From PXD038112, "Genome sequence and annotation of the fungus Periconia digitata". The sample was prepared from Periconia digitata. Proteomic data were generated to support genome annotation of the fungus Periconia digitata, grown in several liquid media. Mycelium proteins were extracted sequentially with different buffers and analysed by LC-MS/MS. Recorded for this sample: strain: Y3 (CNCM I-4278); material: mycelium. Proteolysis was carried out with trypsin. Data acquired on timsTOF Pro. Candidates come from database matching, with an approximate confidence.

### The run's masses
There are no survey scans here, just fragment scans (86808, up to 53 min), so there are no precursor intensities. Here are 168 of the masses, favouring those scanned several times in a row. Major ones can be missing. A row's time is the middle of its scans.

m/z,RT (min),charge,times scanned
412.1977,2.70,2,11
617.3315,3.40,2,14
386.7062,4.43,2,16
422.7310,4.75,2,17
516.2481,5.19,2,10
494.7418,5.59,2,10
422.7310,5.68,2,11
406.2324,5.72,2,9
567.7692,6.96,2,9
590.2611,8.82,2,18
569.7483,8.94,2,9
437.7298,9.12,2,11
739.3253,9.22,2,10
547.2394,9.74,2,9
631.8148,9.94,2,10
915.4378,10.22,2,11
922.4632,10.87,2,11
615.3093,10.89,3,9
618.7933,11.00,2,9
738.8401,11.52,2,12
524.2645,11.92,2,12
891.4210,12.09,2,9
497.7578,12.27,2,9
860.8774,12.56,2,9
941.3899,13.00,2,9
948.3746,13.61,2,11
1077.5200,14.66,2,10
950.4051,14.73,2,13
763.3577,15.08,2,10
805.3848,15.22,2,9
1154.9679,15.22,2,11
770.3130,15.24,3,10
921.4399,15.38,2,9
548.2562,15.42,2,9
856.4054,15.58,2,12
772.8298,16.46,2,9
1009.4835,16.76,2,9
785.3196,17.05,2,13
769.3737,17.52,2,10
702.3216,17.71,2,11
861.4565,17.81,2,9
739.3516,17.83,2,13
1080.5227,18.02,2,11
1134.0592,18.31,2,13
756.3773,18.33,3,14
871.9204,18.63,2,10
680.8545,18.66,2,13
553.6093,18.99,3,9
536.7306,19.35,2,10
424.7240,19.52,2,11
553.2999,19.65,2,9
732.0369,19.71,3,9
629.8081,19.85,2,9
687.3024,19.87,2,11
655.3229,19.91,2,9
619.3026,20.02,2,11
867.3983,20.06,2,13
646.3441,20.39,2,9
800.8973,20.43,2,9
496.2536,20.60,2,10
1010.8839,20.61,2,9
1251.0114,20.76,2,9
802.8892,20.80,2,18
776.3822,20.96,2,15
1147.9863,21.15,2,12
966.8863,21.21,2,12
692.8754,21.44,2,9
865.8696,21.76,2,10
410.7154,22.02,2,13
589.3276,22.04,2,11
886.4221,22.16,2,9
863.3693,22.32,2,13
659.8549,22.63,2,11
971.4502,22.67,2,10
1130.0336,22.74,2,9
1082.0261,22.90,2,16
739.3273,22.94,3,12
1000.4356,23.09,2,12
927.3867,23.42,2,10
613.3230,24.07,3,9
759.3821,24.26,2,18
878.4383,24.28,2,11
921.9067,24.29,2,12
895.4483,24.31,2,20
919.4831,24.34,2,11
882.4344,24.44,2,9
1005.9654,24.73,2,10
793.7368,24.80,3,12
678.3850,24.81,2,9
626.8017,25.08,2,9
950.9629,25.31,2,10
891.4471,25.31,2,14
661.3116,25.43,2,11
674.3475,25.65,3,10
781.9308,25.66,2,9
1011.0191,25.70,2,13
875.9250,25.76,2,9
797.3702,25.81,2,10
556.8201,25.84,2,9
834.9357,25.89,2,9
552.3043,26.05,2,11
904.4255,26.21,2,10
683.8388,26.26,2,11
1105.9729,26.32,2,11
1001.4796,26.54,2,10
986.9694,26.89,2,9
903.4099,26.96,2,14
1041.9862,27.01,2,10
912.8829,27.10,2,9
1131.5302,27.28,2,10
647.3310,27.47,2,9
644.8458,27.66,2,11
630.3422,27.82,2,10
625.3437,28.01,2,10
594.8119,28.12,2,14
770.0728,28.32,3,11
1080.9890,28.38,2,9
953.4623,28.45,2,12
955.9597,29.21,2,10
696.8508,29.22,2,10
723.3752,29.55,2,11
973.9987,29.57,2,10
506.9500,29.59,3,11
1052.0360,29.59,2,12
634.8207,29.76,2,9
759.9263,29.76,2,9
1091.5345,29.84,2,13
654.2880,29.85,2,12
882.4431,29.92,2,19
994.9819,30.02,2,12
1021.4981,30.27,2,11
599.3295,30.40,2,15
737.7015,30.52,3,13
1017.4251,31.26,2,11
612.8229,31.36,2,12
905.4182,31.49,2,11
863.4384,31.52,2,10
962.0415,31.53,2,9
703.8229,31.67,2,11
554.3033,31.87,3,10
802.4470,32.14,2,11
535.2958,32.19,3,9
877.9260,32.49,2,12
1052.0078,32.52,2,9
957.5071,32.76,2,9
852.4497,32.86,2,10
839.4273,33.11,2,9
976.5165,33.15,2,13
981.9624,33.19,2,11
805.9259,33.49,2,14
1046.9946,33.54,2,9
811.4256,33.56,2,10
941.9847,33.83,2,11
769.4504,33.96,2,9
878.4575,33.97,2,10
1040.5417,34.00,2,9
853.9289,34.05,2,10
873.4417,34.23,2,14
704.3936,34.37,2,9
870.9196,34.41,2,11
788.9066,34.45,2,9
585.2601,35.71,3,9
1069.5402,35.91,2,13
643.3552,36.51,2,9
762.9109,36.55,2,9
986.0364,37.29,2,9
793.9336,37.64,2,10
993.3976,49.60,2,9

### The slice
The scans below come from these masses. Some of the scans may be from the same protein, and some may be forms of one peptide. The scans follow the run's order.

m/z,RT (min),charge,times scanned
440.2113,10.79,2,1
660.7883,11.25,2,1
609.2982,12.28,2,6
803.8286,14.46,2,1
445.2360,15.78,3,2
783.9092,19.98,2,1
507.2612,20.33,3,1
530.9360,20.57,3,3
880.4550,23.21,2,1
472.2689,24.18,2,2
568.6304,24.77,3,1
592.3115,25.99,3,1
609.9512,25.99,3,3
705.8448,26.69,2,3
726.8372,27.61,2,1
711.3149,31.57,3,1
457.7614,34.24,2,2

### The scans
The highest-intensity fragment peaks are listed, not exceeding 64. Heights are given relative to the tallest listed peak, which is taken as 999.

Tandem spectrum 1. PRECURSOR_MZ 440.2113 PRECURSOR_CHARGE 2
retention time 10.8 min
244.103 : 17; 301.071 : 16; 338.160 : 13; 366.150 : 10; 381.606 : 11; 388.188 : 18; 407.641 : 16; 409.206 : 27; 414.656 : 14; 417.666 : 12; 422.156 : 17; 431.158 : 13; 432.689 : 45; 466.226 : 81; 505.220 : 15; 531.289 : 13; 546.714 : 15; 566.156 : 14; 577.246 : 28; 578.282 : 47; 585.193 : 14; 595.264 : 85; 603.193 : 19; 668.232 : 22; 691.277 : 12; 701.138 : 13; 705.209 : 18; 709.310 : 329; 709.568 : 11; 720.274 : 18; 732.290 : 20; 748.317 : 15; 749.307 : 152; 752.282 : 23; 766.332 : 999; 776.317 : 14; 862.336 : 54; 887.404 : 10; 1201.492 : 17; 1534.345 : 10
Matched peaks: 409.206 [y3]; 466.226 [y4]; 595.264 [y5]; 709.310 [y6]; 748.317 [y7-H2O]; 749.307 [y7-NH3]; 766.332 [y7]
What it could be:
1) LGNEGFDK 99%
Source protein: Mevalonate kinase (PDIGIT_LOCUS14860, A0A9W4XUZ4)

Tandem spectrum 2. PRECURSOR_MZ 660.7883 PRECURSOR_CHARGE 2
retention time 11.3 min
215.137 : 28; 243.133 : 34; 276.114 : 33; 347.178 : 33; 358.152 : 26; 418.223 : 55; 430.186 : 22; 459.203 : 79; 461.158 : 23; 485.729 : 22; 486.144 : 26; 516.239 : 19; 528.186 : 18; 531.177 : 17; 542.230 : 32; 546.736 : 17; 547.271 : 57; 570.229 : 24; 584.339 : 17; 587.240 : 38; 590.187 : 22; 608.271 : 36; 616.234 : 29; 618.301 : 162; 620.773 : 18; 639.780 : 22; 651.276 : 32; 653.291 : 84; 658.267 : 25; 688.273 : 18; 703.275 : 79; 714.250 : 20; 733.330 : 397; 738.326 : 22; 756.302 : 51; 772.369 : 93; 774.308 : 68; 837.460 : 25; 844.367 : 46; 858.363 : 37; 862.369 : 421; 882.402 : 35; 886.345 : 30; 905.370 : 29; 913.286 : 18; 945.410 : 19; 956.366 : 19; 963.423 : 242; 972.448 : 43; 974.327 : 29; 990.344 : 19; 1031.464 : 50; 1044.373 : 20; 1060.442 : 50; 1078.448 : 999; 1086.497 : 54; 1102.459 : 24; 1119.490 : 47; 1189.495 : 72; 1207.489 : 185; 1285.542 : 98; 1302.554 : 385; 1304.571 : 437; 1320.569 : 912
Matched peaks: 215.137 [a2]; 243.133 [b2]; 358.152 [b3]; 418.223 [y4]; 459.203 [b4]; 547.271 [y5]; 570.229 [b5-H2O]; 618.301 [y6]; 703.275 [b6]; 733.330 [y7]; 756.302 [b7-H2O]; 774.308 [b7]; 844.367 [y8-H2O]; 862.369 [y8]; 945.410 [y9-H2O]; 956.366 [b9-H2O]; 963.423 [y9]; 1060.442 [y10-H2O]; 1078.448 [y10]; 1189.495 [y11-H2O]; 1207.489 [y11]; 1320.569 [precursor]
What it could be:
1) LEDTEDAEAEAK 99%
Source protein: SAM-dependent MTase RsmB/NOP-type domain-containing protein (PDIGIT_LOCUS3881, A0A9W4U7G8)

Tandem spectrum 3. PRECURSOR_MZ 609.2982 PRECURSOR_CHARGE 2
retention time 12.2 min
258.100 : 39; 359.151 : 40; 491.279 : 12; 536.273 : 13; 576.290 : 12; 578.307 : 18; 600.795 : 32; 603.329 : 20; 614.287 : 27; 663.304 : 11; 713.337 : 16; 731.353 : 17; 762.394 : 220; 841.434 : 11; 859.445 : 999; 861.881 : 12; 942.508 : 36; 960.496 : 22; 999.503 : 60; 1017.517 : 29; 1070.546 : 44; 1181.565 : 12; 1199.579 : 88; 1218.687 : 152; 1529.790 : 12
Matched peaks: 359.151 [b4]; 491.279 [y5]; 536.273 [y12-NH3 2+]; 578.307 [y6]; 600.795 [precursor-NH3 2+]; 762.394 [y8]; 841.434 [y9-H2O]; 859.445 [y9]; 960.496 [y10]; 999.503 [y11-H2O]; 1017.517 [y11]; 1070.546 [y12-H2O]
What it could be:
1) [Acetyl]-SAGTPPSSTGSVK 99%
Source protein: Mitochondrial phosphate carrier protein (PDIGIT_LOCUS9679, A0A9W4XT27)

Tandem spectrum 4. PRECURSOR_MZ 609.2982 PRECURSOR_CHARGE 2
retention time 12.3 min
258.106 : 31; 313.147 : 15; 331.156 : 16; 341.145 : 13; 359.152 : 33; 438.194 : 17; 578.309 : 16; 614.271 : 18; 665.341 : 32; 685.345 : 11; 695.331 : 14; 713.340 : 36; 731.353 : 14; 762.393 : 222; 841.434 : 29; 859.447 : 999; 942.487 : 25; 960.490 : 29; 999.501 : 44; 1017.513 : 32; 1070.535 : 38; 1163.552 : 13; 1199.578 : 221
Same precursor as scan 3 and at about the same time. Recurring here: that scan's b4, y6, y8, y9, y10 and y11.
Matched peaks: 258.106 [b3]; 331.156 [a4]; 341.145 [b4-H2O]; 359.152 [b4]; 438.194 [b5-H2O]; 578.309 [y6]; 665.341 [y7]; 762.393 [y8]; 841.434 [y9-H2O]; 859.447 [y9]; 942.487 [y10-H2O]; 960.490 [y10]; 999.501 [y11-H2O]; 1017.513 [y11]; 1070.535 [y12-H2O]
What it could be:
1) [Acetyl]-SAGTPPSSTGSVK 99%
Source protein: Mitochondrial phosphate carrier protein (PDIGIT_LOCUS9679, A0A9W4XT27)

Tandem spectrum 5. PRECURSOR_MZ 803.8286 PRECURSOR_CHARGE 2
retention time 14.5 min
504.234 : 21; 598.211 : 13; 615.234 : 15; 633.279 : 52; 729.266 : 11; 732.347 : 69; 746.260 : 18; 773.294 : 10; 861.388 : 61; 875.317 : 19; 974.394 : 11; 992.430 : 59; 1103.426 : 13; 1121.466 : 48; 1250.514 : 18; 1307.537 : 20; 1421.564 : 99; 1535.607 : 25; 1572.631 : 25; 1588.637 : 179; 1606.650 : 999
Matched peaks: 504.234 [y4]; 598.211 [b7-NH3]; 615.234 [b7]; 633.279 [y5]; 732.347 [y6]; 861.388 [y7]; 875.317 [b9]; 974.394 [b10]; 992.430 [y8]; 1103.426 [b11]; 1121.466 [y9]; 1250.514 [y10]; 1307.537 [y11]; 1421.564 [y13]; 1535.607 [y14]; 1606.650 [precursor]
What it could be:
1) ANGGGEEMEVEEAER 99%
Source protein: SAM-dependent MTase RsmB/NOP-type domain-containing protein (PDIGIT_LOCUS3881, A0A9W4U7G8)

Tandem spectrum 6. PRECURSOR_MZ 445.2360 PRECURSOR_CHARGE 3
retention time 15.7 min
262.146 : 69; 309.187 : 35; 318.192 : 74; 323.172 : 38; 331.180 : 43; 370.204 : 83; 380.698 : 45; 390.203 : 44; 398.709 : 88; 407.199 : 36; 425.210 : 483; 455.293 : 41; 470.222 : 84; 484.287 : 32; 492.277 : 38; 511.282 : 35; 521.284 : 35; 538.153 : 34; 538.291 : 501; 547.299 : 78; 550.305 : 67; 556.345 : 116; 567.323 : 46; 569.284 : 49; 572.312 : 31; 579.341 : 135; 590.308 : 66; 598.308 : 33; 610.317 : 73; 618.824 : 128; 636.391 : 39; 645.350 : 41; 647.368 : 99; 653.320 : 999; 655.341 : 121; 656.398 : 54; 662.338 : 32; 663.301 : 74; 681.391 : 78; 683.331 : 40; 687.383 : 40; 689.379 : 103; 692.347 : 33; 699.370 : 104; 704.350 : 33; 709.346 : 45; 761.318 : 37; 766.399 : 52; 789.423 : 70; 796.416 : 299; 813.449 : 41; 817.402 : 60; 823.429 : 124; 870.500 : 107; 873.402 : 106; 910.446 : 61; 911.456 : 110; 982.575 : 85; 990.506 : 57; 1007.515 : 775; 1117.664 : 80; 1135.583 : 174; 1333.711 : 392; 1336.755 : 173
Matched peaks: 262.146 [y2]; 309.187 [b3-H2O]; 370.204 [int(KPSG)]; 390.203 [b8-NH3 2+]; 398.709 [b8 2+]; 407.199 [y3-H2O]; 425.210 [y3]; 470.222 [int(PSGLD)]; 511.282 [b5]; 538.291 [y4]; 550.305 [b6-H2O]; 610.317 [y11-NH3 2+]; 618.824 [y11 2+]; 653.320 [y5]; 681.391 [b7]; 766.399 [y6]; 796.416 [b8]; 823.429 [y7]; 910.446 [y8]; 1007.515 [y9]; 1135.583 [y10]
What it could be:
1) PTKPSGLDLYSR 99%
Source protein: Mitochondrial phosphate carrier protein (PDIGIT_LOCUS9679, A0A9W4XT27)

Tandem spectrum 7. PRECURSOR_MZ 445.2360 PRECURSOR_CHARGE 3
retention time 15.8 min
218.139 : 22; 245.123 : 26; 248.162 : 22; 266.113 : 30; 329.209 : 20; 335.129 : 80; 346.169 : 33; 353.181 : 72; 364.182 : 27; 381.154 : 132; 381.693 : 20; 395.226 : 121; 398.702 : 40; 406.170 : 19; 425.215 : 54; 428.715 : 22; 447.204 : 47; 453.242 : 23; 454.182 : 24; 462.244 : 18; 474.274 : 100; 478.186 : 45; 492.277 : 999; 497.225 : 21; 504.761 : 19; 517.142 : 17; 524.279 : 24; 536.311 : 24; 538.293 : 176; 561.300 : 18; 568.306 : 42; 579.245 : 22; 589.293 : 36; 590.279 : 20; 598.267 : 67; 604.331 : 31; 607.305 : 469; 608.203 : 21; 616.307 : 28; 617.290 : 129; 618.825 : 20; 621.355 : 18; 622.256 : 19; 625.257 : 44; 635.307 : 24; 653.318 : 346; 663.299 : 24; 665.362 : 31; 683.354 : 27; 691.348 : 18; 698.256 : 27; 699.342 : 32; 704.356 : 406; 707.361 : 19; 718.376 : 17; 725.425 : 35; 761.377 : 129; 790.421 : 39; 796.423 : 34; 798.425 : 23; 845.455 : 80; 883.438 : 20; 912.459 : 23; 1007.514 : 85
The same precursor as scan 6 and at about the same time. Shared peaks include that scan's b8, y3, y4, y5, y9 and y11 2+.
Matched peaks: 245.123 [y2-NH3]; 425.215 [y3]; 538.293 [y4]; 568.306 [b6]; 618.825 [y11 2+]; 635.307 [y5-H2O]; 653.318 [y5]; 796.423 [b8]; 1007.514 [y9]
What it could be:
1) PTKPSGLDLYSR 99%
Source protein: Mitochondrial phosphate carrier protein (PDIGIT_LOCUS9679, A0A9W4XT27)

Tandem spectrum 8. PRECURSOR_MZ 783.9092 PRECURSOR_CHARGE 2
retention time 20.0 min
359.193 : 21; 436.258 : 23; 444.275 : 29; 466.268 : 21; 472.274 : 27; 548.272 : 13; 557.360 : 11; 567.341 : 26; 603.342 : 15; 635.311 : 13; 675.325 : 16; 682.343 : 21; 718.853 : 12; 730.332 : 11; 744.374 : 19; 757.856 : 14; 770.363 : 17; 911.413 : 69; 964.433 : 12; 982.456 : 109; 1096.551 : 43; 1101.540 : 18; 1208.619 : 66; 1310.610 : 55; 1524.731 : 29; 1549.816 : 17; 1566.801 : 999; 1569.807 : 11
Matched peaks: 359.193 [b4]; 466.268 [y3]; 472.274 [b5]; 548.272 [y9 2+]; 567.341 [b6-H2O]; 682.343 [y5]; 911.413 [y7]; 964.433 [y8-H2O]; 982.456 [y8]; 1101.540 [b11]; 1208.619 [y10]; 1566.801 [precursor]
What it could be:
1) STGLLIANDTDYKR 90%
Source protein: SAM-dependent MTase RsmB/NOP-type domain-containing protein (PDIGIT_LOCUS3881, A0A9W4U7G8)

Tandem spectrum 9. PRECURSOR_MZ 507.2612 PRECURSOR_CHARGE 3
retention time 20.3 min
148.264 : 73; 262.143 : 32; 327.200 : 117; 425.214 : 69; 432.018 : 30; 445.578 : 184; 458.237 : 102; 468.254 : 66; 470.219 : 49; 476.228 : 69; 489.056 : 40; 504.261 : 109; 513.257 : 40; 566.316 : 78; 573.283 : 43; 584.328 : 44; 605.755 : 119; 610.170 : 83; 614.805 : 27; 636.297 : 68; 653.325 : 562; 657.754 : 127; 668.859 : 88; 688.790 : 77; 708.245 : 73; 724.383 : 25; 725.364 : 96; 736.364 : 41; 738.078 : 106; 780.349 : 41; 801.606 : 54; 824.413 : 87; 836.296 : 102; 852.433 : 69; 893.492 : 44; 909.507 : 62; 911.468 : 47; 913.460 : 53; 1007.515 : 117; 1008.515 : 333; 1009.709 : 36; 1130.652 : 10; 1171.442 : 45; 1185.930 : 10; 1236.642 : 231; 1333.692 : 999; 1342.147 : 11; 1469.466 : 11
Relative to scan 6, this peptide measures about 186.08 Da heavier. Recurring here: that scan's y3, y5 and y9.
Matched peaks: 327.200 [int(PTK)]; 425.214 [y3]; 504.261 [y9 2+]; 636.297 [y5-NH3]; 653.325 [y5]; 736.364 [b8-H2O]; 1007.515 [y9]
What it could be:
1) ADPTKPSGLDLYSR 85%
Source protein: Mitochondrial phosphate carrier protein (PDIGIT_LOCUS9679, A0A9W4XT27)

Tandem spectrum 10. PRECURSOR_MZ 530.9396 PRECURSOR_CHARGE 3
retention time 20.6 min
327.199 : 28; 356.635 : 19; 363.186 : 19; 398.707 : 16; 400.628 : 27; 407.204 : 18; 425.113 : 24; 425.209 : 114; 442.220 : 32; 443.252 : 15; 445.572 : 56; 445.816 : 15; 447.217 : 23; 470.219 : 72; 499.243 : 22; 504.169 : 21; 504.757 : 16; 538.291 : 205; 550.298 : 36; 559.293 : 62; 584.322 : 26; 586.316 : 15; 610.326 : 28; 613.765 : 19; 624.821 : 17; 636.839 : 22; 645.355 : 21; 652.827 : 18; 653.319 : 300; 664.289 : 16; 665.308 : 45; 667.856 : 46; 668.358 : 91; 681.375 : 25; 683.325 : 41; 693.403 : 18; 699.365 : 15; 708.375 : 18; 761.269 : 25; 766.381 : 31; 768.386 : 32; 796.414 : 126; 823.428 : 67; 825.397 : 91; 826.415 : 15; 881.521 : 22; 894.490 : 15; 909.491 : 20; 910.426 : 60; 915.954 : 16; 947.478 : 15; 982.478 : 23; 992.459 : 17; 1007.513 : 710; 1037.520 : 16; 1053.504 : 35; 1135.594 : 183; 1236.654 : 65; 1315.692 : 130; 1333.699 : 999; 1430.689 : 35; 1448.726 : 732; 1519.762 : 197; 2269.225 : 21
Relative to scan 9, this peptide measures about 71.04 Da heavier. Shared peaks include scan 9's y3, y5 and y9.
Matched peaks: 327.199 [int(PTK)]; 407.204 [y3-H2O]; 425.209 [y3]; 447.217 [y8-NH3 2+]; 470.219 [int(PSGLD)]; 538.291 [y4]; 559.293 [y10-H2O 2+]; 610.326 [y11-NH3 2+]; 653.319 [y5]; 768.386 [b8]; 823.428 [y7]; 825.397 [b9]; 1007.513 [y9]; 1053.504 [b11]; 1135.594 [y10]; 1236.654 [y11]; 1315.692 [y12-H2O]; 1333.699 [y12]; 1430.689 [y13-H2O]; 1448.726 [y13]; 1519.762 [y14]
What it could be:
1) AADPTKPSGLDLYSR 99%
Source protein: Mitochondrial phosphate carrier protein (PDIGIT_LOCUS9679, A0A9W4XT27)

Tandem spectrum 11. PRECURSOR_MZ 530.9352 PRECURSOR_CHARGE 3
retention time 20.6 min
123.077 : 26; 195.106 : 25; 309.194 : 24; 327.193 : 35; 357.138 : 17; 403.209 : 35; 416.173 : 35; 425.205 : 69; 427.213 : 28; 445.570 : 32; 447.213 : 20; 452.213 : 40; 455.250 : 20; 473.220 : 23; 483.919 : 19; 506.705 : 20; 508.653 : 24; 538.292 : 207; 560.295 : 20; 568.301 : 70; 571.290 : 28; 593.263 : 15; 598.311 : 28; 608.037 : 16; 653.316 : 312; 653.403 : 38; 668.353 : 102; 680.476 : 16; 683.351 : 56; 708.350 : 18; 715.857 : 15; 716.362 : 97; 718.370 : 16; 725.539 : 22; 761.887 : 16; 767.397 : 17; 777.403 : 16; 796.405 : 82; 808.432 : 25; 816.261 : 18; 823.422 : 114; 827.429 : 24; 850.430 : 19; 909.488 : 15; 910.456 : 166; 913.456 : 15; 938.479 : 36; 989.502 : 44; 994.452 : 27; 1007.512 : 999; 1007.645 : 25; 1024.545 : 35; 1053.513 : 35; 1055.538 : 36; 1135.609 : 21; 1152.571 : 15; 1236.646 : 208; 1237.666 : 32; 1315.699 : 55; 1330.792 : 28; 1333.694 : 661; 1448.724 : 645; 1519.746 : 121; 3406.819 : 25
The same precursor as scan 10 and at about the same time. Recurring here: that scan's y5, y7, y9, y10, y11, y12, y13 and y14.
Matched peaks: 403.209 [y7-H2O 2+]; 425.205 [y3]; 447.213 [y8-NH3 2+]; 538.292 [y4]; 568.301 [y10 2+]; 653.316 [y5]; 715.857 [y13-H2O 2+]; 716.362 [y13-NH3 2+]; 823.422 [y7]; 910.456 [y8]; 938.479 [b10]; 989.502 [y9-H2O]; 1007.512 [y9]; 1053.513 [b11]; 1135.609 [y10]; 1236.646 [y11]; 1315.699 [y12-H2O]; 1333.694 [y12]; 1448.724 [y13]; 1519.746 [y14]
What it could be:
1) AADPTKPSGLDLYSR 99%
Source protein: Mitochondrial phosphate carrier protein (PDIGIT_LOCUS9679, A0A9W4XT27)

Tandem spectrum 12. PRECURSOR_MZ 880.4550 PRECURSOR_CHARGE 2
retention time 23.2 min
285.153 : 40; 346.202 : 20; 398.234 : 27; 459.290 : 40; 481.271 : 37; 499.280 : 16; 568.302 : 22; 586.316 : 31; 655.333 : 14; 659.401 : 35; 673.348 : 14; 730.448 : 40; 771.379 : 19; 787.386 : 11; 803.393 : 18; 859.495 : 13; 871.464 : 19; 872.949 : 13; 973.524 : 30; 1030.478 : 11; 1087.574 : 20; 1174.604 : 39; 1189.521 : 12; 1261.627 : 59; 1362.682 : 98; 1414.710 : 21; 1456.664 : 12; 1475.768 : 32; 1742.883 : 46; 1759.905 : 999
Matched peaks: 285.153 [b3]; 346.202 [y3]; 398.234 [b4]; 459.290 [y4]; 481.271 [b5-H2O]; 499.280 [b5]; 568.302 [b6-H2O]; 586.316 [b6]; 655.333 [b7-H2O]; 659.401 [y6]; 673.348 [b7]; 730.448 [y7]; 787.386 [b8]; 859.495 [y8]; 871.464 [precursor-H2O 2+]; 973.524 [y9]; 1030.478 [b10]; 1087.574 [y10]; 1174.604 [y11]; 1261.627 [y12]; 1362.682 [y13]; 1414.710 [b14]; 1475.768 [y14]; 1759.905 [precursor]
What it could be:
1) VGQITSSNNEASLLQAK 99%
Source protein: SAM-dependent MTase RsmB/NOP-type domain-containing protein (PDIGIT_LOCUS3881, A0A9W4U7G8)

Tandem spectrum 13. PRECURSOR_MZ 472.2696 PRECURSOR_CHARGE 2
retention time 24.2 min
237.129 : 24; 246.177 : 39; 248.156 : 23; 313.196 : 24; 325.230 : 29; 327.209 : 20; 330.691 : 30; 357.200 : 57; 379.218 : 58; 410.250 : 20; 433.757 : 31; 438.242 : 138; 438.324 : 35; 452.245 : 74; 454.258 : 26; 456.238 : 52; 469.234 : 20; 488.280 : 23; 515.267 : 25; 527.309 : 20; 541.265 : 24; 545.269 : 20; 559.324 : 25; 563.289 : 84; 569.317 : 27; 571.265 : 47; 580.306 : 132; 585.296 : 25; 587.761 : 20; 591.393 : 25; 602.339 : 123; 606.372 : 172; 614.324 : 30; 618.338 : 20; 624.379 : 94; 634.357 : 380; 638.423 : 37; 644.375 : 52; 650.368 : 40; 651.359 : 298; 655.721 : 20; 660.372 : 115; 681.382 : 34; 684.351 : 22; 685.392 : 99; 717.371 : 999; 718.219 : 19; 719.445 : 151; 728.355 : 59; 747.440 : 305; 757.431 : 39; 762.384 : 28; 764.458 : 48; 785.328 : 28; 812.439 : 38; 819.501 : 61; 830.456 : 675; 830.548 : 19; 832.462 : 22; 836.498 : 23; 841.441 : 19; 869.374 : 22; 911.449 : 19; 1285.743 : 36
Matched peaks: 246.177 [y2]; 456.238 [b4]; 569.317 [b5]; 602.339 [y5]; 717.371 [y6]; 812.439 [y7-H2O]; 830.456 [y7]
What it could be:
1) ILDNLEVK 85%
Source protein: Mevalonate kinase (PDIGIT_LOCUS14860, A0A9W4XUZ4)

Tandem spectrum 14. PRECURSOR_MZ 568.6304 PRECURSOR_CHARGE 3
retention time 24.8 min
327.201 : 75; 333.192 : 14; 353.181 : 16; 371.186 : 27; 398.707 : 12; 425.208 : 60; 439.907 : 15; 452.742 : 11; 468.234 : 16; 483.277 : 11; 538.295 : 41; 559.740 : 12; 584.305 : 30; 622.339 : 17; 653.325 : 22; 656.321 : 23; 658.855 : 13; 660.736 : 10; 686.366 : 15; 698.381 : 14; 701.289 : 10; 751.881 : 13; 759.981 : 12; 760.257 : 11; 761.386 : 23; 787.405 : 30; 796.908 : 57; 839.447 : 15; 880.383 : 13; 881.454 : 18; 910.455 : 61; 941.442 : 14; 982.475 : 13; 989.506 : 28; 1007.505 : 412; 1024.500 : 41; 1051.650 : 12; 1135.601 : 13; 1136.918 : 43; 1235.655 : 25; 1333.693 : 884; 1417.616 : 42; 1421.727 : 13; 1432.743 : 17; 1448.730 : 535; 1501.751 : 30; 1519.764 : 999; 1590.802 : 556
Relative to scan 10, the neutral mass is about 113.07 Da heavier. Shared peaks include that scan's y3, y4, y5, y9, y10, y12, y13 and y14. Moved by the same mass: scan 10's b8 to 881.454 (b9 here).
Matched peaks: 327.201 [int(PTK)]; 353.181 [b4-H2O]; 371.186 [b4]; 425.208 [y3]; 468.234 [b5]; 538.295 [y4]; 653.325 [y5]; 751.881 [y14-NH3 2+]; 881.454 [b9]; 910.455 [y8]; 989.506 [y9-H2O]; 1007.505 [y9]; 1135.601 [y10]; 1333.693 [y12]; 1448.730 [y13]; 1501.751 [y14-H2O]; 1519.764 [y14]; 1590.802 [y15]
What it could be:
1) LAADPTKPSGLDLYSR 99%
Source protein: Mitochondrial phosphate carrier protein (PDIGIT_LOCUS9679, A0A9W4XT27)

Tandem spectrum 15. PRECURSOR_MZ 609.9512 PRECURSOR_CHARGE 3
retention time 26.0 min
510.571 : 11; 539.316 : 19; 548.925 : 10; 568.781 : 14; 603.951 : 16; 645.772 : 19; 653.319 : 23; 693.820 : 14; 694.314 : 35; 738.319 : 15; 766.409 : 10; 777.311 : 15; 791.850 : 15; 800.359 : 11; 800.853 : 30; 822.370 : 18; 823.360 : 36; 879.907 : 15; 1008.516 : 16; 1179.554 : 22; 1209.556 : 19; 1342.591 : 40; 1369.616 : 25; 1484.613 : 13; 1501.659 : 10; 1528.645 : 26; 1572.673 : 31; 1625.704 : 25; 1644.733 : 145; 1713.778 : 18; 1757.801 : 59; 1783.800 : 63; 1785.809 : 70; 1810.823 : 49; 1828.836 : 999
Matched peaks: 603.951 [precursor-H2O 3+]; 645.772 [b13 2+]; 653.319 [y5]; 693.820 [b14-NH3 2+]; 766.409 [y6]; 822.370 [y15 2+]; 1484.613 [y13-NH3]; 1501.659 [y13]; 1572.673 [y14]; 1625.704 [y15-H2O]
What it could be:
1) ALAADPTKPSGLDLYSR and an iron(III) ion in place of three protons (+52.911 Da), position not fixed by the fragments 40%
Source protein: Mitochondrial phosphate carrier protein (PDIGIT_LOCUS9679, A0A9W4XT27), if the peptide is right

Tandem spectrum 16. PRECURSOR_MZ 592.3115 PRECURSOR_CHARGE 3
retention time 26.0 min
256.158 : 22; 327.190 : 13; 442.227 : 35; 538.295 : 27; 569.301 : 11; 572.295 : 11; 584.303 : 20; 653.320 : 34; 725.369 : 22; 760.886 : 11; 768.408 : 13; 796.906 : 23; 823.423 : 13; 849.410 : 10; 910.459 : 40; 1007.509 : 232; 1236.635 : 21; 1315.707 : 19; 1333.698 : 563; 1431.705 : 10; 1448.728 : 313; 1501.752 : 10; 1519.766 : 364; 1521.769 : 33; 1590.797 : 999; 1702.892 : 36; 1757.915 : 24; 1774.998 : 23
Relative to scan 14, the neutral mass is about 71.04 Da heavier. Recurring here: scan 14's y4, y5, y8, y9, y12, y13, y14 and y15. Shifted by that mass: scan 14's b4 to 442.227 (b5 here).
Matched peaks: 442.227 [b5]; 538.295 [y4]; 653.320 [y5]; 823.423 [y7]; 910.459 [y8]; 1007.509 [y9]; 1333.698 [y12]; 1431.705 [y13-NH3]; 1448.728 [y13]; 1501.752 [y14-H2O]; 1519.766 [y14]; 1590.797 [y15]
What it could be:
1) ALAADPTKPSGLDLYSR 99%
Source protein: Mitochondrial phosphate carrier protein (PDIGIT_LOCUS9679, A0A9W4XT27)

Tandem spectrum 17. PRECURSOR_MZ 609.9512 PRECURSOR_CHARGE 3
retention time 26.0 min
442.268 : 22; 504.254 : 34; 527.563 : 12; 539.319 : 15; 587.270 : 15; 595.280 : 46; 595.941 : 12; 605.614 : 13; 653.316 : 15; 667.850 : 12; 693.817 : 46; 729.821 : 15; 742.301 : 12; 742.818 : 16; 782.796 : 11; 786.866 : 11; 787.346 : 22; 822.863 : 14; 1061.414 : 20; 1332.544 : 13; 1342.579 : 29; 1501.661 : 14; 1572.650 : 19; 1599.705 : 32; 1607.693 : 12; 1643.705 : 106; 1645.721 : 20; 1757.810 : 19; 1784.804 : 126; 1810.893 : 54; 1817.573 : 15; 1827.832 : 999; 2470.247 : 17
Matched peaks: none made
What it could be: unassigned

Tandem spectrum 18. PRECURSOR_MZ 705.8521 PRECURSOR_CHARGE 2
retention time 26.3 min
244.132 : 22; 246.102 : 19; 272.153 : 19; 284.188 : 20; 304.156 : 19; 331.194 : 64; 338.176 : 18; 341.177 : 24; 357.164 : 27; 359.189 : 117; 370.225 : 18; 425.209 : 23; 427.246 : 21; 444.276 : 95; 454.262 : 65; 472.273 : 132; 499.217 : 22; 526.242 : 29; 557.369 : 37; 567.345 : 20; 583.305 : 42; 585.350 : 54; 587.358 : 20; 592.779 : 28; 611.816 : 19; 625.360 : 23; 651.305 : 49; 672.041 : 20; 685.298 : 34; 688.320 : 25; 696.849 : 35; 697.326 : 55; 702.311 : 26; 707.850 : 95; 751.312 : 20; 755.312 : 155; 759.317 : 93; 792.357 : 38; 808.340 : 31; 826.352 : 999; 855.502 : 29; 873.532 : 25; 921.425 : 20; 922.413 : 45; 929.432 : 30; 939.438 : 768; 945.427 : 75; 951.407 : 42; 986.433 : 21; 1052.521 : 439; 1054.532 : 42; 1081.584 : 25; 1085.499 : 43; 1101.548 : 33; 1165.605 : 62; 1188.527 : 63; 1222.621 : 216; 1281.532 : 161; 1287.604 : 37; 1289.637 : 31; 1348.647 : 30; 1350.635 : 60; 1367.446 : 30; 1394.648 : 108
Relative to scan 8, this peptide measures about 156.11 Da lighter. Shared peaks include scan 8's b4, b5 and b11. Shifted by that mass: that scan's y5 to 526.242 (y4 here), y7 to 755.312 (y6 here), y8 to 826.352 (y7 here), y10 to 1052.521 (y9 here).
Matched peaks: 246.102 [b3]; 331.194 [a4]; 341.177 [b4-H2O]; 359.189 [b4]; 444.276 [a5]; 454.262 [b5-H2O]; 472.273 [b5]; 526.242 [y4]; 567.345 [b6-H2O]; 583.305 [y10 2+]; 585.350 [b6]; 611.816 [y11 2+]; 696.849 [precursor-H2O 2+]; 755.312 [y6]; 808.340 [y7-H2O]; 826.352 [y7]; 921.425 [y8-H2O]; 922.413 [y8-NH3]; 939.438 [y8]; 1052.521 [y9]; 1101.548 [b11]; 1165.605 [y10]; 1222.621 [y11]
What it could be:
1) STGLLIANDTDYK 99%
Source protein: SAM-dependent MTase RsmB/NOP-type domain-containing protein (PDIGIT_LOCUS3881, A0A9W4U7G8)

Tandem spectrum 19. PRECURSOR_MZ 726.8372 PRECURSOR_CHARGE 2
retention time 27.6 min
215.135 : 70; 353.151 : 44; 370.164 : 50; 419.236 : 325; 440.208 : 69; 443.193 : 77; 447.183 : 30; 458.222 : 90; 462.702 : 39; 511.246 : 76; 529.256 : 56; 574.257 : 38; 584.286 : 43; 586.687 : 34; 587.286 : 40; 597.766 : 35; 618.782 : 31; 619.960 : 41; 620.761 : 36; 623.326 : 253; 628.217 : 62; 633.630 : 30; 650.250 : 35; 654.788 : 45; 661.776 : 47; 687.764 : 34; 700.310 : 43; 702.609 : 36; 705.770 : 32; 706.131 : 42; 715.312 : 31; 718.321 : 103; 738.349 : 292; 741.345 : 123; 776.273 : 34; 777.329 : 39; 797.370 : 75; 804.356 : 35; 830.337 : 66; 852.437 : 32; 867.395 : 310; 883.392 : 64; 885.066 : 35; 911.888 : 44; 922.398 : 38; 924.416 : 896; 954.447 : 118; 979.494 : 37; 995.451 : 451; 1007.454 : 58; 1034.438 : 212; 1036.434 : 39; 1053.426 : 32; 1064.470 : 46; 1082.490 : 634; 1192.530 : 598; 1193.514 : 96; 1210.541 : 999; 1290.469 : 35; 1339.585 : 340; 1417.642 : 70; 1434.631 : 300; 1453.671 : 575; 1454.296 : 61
Matched peaks: 215.135 [a2]; 419.236 [y3]; 440.208 [b4-H2O]; 458.222 [b4]; 511.246 [b5-H2O]; 529.256 [b5]; 623.326 [y5]; 661.776 [y12-NH3 2+]; 715.312 [b7]; 718.321 [precursor-NH3 2+]; 738.349 [y6]; 830.337 [b8]; 867.395 [y7]; 924.416 [y8]; 995.451 [y9]; 1034.438 [b10]; 1064.470 [y10-H2O]; 1082.490 [y10]; 1192.530 [y11-H2O]; 1193.514 [y11-NH3]; 1210.541 [y11]; 1339.585 [y12]
What it could be:
1) IEQSAGEDGFPFR 99%
Source protein: SAM-dependent MTase RsmB/NOP-type domain-containing protein (PDIGIT_LOCUS3881, A0A9W4U7G8)

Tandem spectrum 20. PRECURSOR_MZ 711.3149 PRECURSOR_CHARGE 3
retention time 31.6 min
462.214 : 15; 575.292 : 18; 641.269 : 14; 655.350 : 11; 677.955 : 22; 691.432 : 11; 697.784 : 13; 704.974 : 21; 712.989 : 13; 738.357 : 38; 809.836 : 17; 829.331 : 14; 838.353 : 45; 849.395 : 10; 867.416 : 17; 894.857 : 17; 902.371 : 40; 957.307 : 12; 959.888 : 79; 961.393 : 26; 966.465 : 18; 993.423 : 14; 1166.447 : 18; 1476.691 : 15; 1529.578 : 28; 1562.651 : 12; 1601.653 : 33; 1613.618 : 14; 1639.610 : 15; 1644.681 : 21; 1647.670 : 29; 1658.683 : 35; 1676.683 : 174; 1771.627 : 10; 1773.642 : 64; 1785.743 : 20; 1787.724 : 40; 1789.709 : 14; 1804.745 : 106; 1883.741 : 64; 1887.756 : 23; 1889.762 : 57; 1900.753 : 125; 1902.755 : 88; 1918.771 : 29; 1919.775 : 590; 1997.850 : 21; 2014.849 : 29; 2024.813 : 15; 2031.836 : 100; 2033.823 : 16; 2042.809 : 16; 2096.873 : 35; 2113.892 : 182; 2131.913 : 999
Matched peaks: none made
What it could be: no reliable match

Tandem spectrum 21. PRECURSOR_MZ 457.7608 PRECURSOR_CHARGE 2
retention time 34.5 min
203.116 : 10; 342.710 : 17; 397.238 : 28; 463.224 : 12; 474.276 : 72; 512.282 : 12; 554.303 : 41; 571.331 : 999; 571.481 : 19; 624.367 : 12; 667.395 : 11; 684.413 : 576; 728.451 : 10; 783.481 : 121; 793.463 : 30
Matched peaks: 342.710 [y5 2+]; 474.276 [y3]; 554.303 [y4-NH3]; 571.331 [y4]; 684.413 [y5]; 783.481 [y6]
What it could be:
1) MVLPLWR 99%
Source protein: SAM-dependent MTase RsmB/NOP-type domain-containing protein (PDIGIT_LOCUS3881, A0A9W4U7G8)

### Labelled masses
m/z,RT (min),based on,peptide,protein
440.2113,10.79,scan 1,LGNEGFDK,Mevalonate kinase (A0A9W4XUZ4)
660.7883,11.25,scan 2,LEDTEDAEAEAK,SAM-dependent MTase RsmB/NOP-type domain-containing protein (A0A9W4U7G8)
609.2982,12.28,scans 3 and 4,[Acetyl]-SAGTPPSSTGSVK,Mitochondrial phosphate carrier protein (A0A9W4XT27)
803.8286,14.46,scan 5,ANGGGEEMEVEEAER,SAM-dependent MTase RsmB/NOP-type domain-containing protein (A0A9W4U7G8)
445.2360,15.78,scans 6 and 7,PTKPSGLDLYSR,Mitochondrial phosphate carrier protein (A0A9W4XT27)
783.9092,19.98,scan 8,STGLLIANDTDYKR,SAM-dependent MTase RsmB/NOP-type domain-containing protein (A0A9W4U7G8)
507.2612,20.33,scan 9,ADPTKPSGLDLYSR,Mitochondrial phosphate carrier protein (A0A9W4XT27)
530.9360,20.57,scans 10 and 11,AADPTKPSGLDLYSR,Mitochondrial phosphate carrier protein (A0A9W4XT27)
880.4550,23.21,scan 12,VGQITSSNNEASLLQAK,SAM-dependent MTase RsmB/NOP-type domain-containing protein (A0A9W4U7G8)
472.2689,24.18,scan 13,ILDNLEVK,Mevalonate kinase (A0A9W4XUZ4)
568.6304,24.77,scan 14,LAADPTKPSGLDLYSR,Mitochondrial phosphate carrier protein (A0A9W4XT27)
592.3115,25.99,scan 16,ALAADPTKPSGLDLYSR,Mitochondrial phosphate carrier protein (A0A9W4XT27)
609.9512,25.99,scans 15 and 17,"ALAADPTKPSGLDLYSR, carrying an iron(III) ion in place of three protons (+52.911 Da) at an undetermined site (only a guess)","Mitochondrial phosphate carrier protein (A0A9W4XT27), if the peptide is right"
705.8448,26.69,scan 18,STGLLIANDTDYK,SAM-dependent MTase RsmB/NOP-type domain-containing protein (A0A9W4U7G8)
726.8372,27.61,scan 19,IEQSAGEDGFPFR,SAM-dependent MTase RsmB/NOP-type domain-containing protein (A0A9W4U7G8)
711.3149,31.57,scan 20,unknown,-
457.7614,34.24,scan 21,MVLPLWR,SAM-dependent MTase RsmB/NOP-type domain-containing protein (A0A9W4U7G8)

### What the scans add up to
- Scans 1 and 13: 2 peptides of Mevalonate kinase (PDIGIT_LOCUS14860, A0A9W4XUZ4). These scans cover residues 485-500 of its 582 residues.
- Scans 2, 5, 8, 12, 18, 19 and 21: 7 peptides of SAM-dependent MTase RsmB/NOP-type domain-containing protein (PDIGIT_LOCUS3881, A0A9W4U7G8). These scans cover residues 230-243, 483-499, 538-549, 753-772 and 817-831 of its 857 residues.
- Scans 3, 4, 6, 7, 9, 10, 11, 14 and 16: 6 peptides of Mitochondrial phosphate carrier protein (PDIGIT_LOCUS9679, A0A9W4XT27). These scans cover residues 2-14 and 22-38 of its 327 residues. Scan 15 may belong here too.